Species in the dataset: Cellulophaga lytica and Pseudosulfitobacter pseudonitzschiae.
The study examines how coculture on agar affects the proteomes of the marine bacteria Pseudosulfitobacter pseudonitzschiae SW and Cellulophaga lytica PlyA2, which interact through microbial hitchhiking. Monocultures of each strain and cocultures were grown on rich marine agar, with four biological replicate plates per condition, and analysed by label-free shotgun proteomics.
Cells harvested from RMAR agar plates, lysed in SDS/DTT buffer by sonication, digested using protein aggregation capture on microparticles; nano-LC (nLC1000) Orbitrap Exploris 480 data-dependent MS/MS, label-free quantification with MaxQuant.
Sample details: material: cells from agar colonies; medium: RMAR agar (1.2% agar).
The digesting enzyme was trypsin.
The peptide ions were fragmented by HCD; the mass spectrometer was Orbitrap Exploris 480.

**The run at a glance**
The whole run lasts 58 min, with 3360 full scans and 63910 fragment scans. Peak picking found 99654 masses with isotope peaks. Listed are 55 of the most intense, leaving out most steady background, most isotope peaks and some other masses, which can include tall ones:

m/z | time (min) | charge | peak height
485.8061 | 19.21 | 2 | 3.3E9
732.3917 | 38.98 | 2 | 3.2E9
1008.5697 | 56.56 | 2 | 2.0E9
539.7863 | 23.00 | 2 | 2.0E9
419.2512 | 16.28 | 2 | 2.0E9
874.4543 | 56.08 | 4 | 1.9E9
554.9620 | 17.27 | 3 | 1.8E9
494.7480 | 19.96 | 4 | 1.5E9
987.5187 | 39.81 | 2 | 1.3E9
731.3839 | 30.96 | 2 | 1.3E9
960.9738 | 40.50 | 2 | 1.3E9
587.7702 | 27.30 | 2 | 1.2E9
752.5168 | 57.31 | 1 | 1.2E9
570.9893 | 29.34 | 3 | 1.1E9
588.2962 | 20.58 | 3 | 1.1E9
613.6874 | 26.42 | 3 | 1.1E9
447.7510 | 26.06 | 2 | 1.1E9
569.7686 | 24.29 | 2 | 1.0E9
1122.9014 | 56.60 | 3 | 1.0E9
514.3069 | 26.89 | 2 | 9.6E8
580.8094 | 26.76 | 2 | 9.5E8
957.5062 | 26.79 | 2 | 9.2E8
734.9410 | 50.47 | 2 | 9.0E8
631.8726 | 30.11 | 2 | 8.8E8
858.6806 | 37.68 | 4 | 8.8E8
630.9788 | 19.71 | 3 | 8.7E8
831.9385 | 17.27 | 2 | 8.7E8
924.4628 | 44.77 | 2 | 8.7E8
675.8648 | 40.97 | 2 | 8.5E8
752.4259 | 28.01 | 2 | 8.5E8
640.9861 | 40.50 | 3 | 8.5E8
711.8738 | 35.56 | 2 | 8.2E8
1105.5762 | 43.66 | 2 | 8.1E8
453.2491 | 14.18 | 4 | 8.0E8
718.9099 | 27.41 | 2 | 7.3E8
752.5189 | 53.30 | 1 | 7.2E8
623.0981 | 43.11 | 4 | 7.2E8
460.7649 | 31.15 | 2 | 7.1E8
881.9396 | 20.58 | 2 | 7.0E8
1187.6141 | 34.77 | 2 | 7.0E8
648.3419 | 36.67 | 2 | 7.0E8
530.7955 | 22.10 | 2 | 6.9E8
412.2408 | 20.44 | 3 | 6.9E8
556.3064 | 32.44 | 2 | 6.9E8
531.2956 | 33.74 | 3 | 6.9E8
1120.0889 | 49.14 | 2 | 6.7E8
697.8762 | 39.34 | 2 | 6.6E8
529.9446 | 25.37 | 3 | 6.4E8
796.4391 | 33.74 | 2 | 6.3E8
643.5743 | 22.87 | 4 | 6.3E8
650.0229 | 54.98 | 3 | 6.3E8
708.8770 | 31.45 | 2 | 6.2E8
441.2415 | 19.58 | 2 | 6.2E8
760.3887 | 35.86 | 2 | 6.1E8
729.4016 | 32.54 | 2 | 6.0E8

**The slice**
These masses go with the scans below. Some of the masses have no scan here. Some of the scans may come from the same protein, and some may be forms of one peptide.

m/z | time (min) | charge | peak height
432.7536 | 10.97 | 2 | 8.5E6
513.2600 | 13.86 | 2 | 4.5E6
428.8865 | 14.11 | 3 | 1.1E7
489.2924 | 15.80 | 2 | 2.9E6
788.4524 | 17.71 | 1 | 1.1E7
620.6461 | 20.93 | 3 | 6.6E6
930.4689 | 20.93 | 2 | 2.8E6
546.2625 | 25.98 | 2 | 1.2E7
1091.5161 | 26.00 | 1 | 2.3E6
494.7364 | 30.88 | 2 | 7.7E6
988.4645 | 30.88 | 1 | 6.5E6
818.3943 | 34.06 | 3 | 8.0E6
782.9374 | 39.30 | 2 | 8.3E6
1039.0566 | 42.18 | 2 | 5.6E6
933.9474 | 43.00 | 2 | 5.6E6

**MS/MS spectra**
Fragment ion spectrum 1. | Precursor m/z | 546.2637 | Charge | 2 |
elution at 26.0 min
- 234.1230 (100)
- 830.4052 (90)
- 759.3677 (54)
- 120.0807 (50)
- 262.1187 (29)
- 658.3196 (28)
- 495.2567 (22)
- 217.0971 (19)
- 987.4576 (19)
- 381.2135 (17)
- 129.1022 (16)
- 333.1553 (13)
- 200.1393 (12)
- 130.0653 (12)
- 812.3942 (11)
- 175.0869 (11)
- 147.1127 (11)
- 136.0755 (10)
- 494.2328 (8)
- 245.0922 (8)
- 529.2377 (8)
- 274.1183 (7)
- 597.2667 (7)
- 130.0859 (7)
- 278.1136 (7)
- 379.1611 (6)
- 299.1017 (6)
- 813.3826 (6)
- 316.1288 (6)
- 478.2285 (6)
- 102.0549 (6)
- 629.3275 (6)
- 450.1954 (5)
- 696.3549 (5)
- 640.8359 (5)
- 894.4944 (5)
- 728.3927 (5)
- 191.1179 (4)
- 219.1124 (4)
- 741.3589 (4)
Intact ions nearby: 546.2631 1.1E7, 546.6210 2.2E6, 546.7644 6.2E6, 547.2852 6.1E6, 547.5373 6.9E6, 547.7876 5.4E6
Fragment ions:
  234.12 a2
  830.41 y7
  759.37 y6
  120.08 immonium F
  262.12 b2
  658.32 y5
  495.26 y4
  381.21 y3
  129.10 y1-H2O
  333.16 b3
  812.39 y7-H2O
  147.11 y1
  136.08 immonium Y
  245.09 b2-NH3
  597.27 b5
  130.09 y1-NH3
  278.11 internal YN
  379.16 internal TYN
  813.38 y7-NH3
  316.13 b3-NH3
  478.23 y4-NH3
  450.20 internal ATYN
  191.12 internal FA-CO
  219.11 internal FA
  741.36 y6-H2O
Peptide: NFATYNFSK
Posterior probability: 0.99
Other possibilities: -
From: Anthranilate synthase component 1 (Celly_0544, F0RA50)

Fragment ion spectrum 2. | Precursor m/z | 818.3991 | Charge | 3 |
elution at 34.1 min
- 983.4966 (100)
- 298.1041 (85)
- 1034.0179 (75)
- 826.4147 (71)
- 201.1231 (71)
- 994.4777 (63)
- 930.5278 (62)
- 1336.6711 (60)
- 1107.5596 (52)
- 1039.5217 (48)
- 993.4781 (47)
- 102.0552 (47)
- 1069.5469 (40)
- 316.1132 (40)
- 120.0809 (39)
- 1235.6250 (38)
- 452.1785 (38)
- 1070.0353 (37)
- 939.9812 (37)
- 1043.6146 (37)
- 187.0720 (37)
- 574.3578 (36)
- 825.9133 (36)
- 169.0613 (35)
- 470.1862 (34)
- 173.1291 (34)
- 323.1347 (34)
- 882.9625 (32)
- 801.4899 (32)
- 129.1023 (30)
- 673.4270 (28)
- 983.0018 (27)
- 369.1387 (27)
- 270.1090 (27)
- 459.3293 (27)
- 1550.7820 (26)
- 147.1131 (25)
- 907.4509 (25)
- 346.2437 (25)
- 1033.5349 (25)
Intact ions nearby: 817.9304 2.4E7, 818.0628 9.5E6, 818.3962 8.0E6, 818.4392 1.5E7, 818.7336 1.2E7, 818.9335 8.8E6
Fragment ions:
  983.50 y17²⁺ iso1
  298.10 b3-H2O
  826.41 y14²⁺ iso1
  930.53 y8
  102.06 a1
  316.11 b3
  120.08 immonium F
  1043.61 y9
  187.07 b2
  574.36 y5
  825.91 y14²⁺
  169.06 b2-H2O
  470.19 b5-H2O
  801.49 y7
  129.10 y1-H2O
  673.43 y6
  983.00 y17²⁺
  369.14 b4-H2O
  459.33 y4
  147.11 y1
  346.24 y3
  1033.53 y18²⁺
Peptide: EGEATSNLTDEDFLEQVDLAKK selected as M+1
Posterior probability: 0.80
Other possibilities: EGEATSN[+0.9840]LTDEDFLEQVDLAKK (prob. 0.20)
The extra dalton could be deamidation or an isotope peak.
From: Anthranilate synthase component 1 (Celly_0544, F0RA50)

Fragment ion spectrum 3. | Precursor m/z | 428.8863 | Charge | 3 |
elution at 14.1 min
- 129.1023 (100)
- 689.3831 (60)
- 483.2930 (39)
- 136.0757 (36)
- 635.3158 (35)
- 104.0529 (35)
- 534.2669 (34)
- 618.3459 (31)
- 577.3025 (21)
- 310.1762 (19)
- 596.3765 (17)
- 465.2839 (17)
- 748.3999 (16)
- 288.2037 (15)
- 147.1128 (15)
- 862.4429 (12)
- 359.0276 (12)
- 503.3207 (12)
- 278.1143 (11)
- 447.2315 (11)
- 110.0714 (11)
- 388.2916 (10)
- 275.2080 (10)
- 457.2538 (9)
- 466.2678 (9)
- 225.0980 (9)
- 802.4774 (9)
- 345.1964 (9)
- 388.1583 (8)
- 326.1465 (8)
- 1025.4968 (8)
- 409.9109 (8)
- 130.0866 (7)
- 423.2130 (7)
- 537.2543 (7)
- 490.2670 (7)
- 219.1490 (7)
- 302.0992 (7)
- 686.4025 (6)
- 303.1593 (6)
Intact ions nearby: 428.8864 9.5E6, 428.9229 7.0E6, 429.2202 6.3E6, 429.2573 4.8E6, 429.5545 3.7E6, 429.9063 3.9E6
Fragment ions:
  129.10 y1-H2O
  136.08 immonium Y
  635.32 y5
  104.05 immonium M
  534.27 y4
  577.30 y9²⁺
  310.18 y2
  748.40 y6
  147.11 y1
  862.44 y7
  447.23 y3
  110.07 immonium H
  326.15 internal TSH
  1025.50 y8
  130.09 y1-NH3
  537.25 b4
Peptide: MKYNLTSHYK
Posterior probability: 0.99
Other possibilities: -
From: Anthranilate synthase component 1 (Celly_0544, F0RA50)
Looks chimeric with: KVGPTIADDIKK (3+, m/z 428.92): y2 275.21, y3 388.29, b5 483.29, y4 503.32, b6 596.38, y5 618.35, y6 689.38

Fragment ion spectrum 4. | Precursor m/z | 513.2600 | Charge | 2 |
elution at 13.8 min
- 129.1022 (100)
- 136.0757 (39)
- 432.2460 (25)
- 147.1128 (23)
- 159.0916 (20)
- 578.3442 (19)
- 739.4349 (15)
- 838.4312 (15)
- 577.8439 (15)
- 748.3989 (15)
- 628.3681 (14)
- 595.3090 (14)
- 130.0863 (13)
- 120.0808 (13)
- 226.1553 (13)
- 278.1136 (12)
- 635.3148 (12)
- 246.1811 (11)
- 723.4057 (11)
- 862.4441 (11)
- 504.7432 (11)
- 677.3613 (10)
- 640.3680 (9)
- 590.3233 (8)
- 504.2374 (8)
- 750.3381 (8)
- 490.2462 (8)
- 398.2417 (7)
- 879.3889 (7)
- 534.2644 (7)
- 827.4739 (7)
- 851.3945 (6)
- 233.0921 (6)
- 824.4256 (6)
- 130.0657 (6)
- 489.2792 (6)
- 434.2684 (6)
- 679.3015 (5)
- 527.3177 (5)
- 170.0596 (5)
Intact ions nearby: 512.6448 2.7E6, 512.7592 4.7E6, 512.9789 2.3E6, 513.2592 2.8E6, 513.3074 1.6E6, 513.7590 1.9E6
Against scan 3, this peptide measures about 259.13 Da lighter. Shared peaks include that scan's y1, y4, y5, y6 and y7.
Fragment ions:
  129.10 y1-H2O
  136.08 immonium Y
  147.11 y1
  748.40 y6
  130.09 y1-NH3
  278.11 b2
  635.31 y5
  862.44 y7
  504.74 p-NH3²⁺
  534.26 y4
Peptide: YNLTSHYK
Posterior probability: 0.99
Other possibilities: -
From: Anthranilate synthase component 1 (Celly_0544, F0RA50)
Looks chimeric with: TGKVELPGPK (2+, m/z 513.30): y4 398.24, b6 628.37, y6 640.37, y7 739.43

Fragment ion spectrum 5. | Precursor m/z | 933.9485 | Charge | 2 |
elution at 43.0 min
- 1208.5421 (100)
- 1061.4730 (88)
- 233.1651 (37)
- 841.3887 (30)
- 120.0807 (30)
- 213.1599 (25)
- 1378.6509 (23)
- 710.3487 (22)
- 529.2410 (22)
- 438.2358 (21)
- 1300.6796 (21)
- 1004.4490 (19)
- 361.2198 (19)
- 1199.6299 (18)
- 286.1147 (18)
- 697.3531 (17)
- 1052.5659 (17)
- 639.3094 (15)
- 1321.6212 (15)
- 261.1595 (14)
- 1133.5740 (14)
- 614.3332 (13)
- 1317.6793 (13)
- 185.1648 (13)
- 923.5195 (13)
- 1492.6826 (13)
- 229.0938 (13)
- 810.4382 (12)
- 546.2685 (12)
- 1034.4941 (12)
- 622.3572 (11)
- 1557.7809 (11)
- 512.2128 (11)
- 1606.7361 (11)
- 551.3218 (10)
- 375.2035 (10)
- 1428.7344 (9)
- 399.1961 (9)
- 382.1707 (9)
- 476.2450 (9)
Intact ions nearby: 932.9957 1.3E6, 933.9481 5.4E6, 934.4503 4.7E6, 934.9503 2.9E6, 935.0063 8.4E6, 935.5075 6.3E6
Fragment ions:
  1208.54 y10
  1061.47 y9
  233.17 a2
  841.39 y7
  120.08 immonium F
  1378.65 y12
  710.35 y6
  529.24 b5-NH3
  1004.45 y8
  361.22 y3
  286.11 internal NNG
  639.31 y5
  1321.62 y11
  261.16 b2
  1492.68 y13
  229.09 internal NN
  546.27 b5
  1606.74 y14
  375.20 b3
  399.20 internal INNG
  476.25 y4
Peptide: FINNGLFGYMAYDSVR
Posterior probability: 0.99
Other possibilities: -
From: Anthranilate synthase component 1 (Celly_0544, F0RA50)

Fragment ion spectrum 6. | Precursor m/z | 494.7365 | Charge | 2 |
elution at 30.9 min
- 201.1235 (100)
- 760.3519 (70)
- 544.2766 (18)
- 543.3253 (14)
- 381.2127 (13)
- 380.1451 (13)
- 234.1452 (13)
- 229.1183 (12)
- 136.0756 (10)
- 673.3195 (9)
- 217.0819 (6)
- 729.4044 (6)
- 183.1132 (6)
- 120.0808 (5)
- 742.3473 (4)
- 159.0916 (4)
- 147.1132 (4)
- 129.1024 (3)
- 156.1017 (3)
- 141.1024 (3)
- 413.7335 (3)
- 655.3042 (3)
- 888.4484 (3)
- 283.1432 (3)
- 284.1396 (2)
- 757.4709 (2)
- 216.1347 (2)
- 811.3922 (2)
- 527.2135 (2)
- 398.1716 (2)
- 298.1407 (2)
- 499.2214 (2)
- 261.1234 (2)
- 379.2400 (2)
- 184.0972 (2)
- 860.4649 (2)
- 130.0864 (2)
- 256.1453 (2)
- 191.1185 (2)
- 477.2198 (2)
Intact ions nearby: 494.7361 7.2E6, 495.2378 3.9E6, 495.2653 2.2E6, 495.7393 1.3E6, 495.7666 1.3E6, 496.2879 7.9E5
Fragment ions:
  201.12 a2
  760.35 y6
  544.28 y4
  381.21 y3
  380.15 internal SEY
  234.15 y2
  229.12 b2
  136.08 immonium Y
  673.32 y5
  217.08 internal SE
  120.08 immonium F
  742.35 y6-H2O
  147.11 y1
  129.10 y1-H2O
  655.30 y5-H2O
  216.13 y2-H2O
  527.21 internal SEYF
  398.17 internal YFS
  298.14 b3-H2O
  130.09 y1-NH3
Peptide: DLSEYFSK
Posterior probability: 0.99
Other possibilities: -
From: Amino acid carrier protein (Celly_0537, F0RA43)

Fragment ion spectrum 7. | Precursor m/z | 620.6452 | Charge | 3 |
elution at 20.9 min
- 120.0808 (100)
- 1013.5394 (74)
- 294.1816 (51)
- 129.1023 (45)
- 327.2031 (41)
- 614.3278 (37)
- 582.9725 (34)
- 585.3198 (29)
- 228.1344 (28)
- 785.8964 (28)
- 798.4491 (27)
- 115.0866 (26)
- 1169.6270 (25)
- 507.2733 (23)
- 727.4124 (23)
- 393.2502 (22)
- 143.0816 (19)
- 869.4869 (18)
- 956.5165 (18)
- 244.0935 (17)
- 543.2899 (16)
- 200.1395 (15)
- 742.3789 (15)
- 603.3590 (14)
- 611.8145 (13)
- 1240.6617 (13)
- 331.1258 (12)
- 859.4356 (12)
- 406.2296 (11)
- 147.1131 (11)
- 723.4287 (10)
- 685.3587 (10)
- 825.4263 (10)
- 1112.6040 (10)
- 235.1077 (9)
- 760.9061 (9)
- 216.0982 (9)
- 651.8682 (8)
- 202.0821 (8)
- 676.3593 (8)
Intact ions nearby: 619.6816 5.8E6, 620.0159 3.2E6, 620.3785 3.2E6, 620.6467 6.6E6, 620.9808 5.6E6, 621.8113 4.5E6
Fragment ions:
  120.08 immonium F
  1013.54 y11
  129.10 y1-H2O
  327.20 internal AAIA
  614.33 y6
  585.32 y13²⁺
  228.13 internal AGV
  785.90 y17²⁺
  798.45 y8
  115.09 a2
  1169.63 y13
  507.27 y11²⁺
  727.41 y7
  143.08 b2
  869.49 y9
  956.52 y10
  244.09 internal NE
  543.29 y5
  200.14 y2-H2O
  742.38 y16²⁺
  1240.66 y14
  331.13 internal SNE
  859.44 y18²⁺
  406.23 y4
  147.11 y1
  685.36 y15²⁺
  1112.60 y12
  235.11 internal FS
  216.10 internal GSA
  202.08 internal SN
  676.36 y15-H2O²⁺
Peptide: AAFSNEAGVGSAAIAHSTAK
Posterior probability: 0.99
Other possibilities: -
From: Amino acid carrier protein (Celly_0537, F0RA43)

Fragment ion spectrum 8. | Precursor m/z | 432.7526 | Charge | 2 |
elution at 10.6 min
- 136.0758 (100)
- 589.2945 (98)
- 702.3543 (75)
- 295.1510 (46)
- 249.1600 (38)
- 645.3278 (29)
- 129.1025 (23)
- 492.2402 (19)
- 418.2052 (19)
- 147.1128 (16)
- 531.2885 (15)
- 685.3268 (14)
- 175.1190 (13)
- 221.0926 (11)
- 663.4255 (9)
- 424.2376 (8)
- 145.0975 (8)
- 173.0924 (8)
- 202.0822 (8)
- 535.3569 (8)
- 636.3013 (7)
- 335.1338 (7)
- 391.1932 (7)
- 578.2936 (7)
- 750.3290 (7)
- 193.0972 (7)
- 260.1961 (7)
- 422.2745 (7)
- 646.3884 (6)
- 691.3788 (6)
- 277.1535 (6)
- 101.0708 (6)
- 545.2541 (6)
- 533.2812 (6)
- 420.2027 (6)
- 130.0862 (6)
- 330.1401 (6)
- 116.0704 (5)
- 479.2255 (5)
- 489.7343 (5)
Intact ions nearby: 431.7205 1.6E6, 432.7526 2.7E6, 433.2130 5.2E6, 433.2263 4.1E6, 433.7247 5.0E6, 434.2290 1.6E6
Fragment ions:
  129.10 y1-H2O
  147.11 y1
  663.43 y5
  424.24 p-NH3²⁺
  202.08 b2
  535.36 y4
  422.27 y3
  646.39 y5-NH3
  101.07 immonium Q
  130.09 y1-NH3
  330.14 b3
Peptide: SNQLFKK
Posterior probability: 0.90
Other possibilities: -
From: Amino acid carrier protein (Celly_0537, F0RA43)
Looks chimeric with: YGNINER (2+, m/z 433.21): y1 175.12, b2 221.09, b3 335.13, y3 418.21, y4 531.29, y5 645.33, y6 702.35

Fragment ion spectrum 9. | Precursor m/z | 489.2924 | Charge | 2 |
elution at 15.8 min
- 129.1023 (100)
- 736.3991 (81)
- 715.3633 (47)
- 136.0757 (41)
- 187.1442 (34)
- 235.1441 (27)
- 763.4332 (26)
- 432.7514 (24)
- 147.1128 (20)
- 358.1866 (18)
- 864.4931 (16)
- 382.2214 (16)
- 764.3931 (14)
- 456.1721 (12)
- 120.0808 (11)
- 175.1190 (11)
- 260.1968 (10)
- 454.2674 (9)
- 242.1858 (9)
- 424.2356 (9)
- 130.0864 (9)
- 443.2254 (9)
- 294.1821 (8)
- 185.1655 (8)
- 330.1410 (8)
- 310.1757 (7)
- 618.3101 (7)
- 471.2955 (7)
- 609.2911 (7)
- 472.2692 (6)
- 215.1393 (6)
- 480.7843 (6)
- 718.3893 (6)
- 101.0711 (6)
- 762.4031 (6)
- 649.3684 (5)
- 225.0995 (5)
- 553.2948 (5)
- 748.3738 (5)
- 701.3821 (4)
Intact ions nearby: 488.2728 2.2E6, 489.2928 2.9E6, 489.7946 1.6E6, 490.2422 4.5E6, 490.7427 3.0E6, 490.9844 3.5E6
Fragment ions:
  129.10 y1-H2O
  736.40 y6
  432.75 y7²⁺
  147.11 y1
  864.49 y7
  120.08 immonium F
  242.19 b2
  424.24 y7-NH3²⁺
  130.09 y1-NH3
  443.23 internal SNQL
  294.18 y2
  330.14 internal SNQ
  480.78 p-NH3²⁺
  718.39 y6-H2O
  101.07 immonium Q
  649.37 y5
Peptide: LKSNQLFK
Posterior probability: 0.95
Other possibilities: -
From: Amino acid carrier protein (Celly_0537, F0RA43)

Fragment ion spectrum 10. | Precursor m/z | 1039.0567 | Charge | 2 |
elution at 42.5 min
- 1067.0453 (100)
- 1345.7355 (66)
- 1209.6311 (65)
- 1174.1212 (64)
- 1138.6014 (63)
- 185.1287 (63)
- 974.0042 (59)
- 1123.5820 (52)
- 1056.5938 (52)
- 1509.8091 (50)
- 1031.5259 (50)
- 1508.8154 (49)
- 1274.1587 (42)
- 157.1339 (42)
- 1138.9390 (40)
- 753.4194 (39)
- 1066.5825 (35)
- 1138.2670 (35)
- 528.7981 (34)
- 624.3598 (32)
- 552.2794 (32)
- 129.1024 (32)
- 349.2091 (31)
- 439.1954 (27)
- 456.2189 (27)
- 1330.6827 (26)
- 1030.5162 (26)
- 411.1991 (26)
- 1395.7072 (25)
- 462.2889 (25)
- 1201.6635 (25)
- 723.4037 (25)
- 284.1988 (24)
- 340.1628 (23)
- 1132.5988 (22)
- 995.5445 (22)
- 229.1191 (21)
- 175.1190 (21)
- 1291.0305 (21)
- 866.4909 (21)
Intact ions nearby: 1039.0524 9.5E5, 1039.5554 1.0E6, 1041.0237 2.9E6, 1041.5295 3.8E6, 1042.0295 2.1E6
Fragment ions: nothing assigned
Peptide: unidentified

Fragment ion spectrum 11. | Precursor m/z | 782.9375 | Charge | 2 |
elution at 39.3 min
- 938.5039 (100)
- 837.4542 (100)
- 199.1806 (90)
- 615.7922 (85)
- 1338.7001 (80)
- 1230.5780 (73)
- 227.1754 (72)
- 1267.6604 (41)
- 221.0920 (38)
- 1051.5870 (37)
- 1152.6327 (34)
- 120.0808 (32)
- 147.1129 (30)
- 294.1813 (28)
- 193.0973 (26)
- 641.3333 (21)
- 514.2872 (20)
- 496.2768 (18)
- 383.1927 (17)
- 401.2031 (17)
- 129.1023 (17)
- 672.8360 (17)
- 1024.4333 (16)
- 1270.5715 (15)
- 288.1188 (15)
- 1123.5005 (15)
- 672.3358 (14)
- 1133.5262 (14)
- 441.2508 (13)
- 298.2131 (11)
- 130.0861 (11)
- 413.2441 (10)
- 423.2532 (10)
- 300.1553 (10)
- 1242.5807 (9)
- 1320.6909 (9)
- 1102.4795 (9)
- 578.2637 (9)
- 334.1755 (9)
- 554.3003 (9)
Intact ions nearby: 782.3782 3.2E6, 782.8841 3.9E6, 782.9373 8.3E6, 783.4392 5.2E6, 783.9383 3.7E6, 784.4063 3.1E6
Fragment ions:
  938.50 y8
  837.45 y7
  199.18 a2
  1338.70 y12
  227.18 b2
  1267.66 y11
  1051.59 y9
  1152.63 y10
  147.11 y1
  641.33 y5
  514.29 b5
  496.28 b5-H2O
  401.20 internal LADT
  129.10 y1-H2O
  288.12 internal ADT
  298.21 b3
  130.09 y1-NH3
  413.24 b4
  300.16 internal LAD
  1320.69 y12-H2O
  578.26 internal PVSMY
  554.30 y4
Peptide: ILADTITPVSMYLK
Posterior probability: 0.99
Other possibilities: -
From: Anthranilate synthase component 1 (Celly_0544, F0RA50)

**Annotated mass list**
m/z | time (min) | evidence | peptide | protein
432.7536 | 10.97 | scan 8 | SNQLFKK | Amino acid carrier protein (F0RA43)
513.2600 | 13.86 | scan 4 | YNLTSHYK | Anthranilate synthase component 1 (F0RA50)
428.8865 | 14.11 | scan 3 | MKYNLTSHYK | Anthranilate synthase component 1 (F0RA50)
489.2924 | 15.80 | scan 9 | LKSNQLFK | Amino acid carrier protein (F0RA43)
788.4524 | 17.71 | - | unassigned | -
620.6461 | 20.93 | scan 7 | AAFSNEAGVGSAAIAHSTAK | Amino acid carrier protein (F0RA43)
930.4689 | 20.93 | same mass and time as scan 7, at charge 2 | AAFSNEAGVGSAAIAHSTAK | Amino acid carrier protein (F0RA43)
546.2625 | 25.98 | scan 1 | NFATYNFSK | Anthranilate synthase component 1 (F0RA50)
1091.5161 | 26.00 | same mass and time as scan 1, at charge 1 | NFATYNFSK | Anthranilate synthase component 1 (F0RA50)
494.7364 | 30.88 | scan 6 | DLSEYFSK | Amino acid carrier protein (F0RA43)
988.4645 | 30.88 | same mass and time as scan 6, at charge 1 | DLSEYFSK | Amino acid carrier protein (F0RA43)
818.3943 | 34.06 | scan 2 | EGEATSNLTDEDFLEQVDLAKK selected as M+1 (uncertain) | Anthranilate synthase component 1 (F0RA50)
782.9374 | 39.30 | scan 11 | ILADTITPVSMYLK | Anthranilate synthase component 1 (F0RA50)
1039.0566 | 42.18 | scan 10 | unassigned | -
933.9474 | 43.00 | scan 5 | FINNGLFGYMAYDSVR | Anthranilate synthase component 1 (F0RA50)

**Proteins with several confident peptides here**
- Scans 1, 2, 3, 4, 5 and 11: 6 peptides of Anthranilate synthase component 1 (Celly_0544, F0RA50). These scans cover residues 1-10, 12-25, 106-121 and 182-212 of its 465 residues.
- Scans 6, 7, 8 and 9: 4 peptides of Amino acid carrier protein (Celly_0537, F0RA43). These scans cover residues 502-521 and 668-684 of its 690 residues.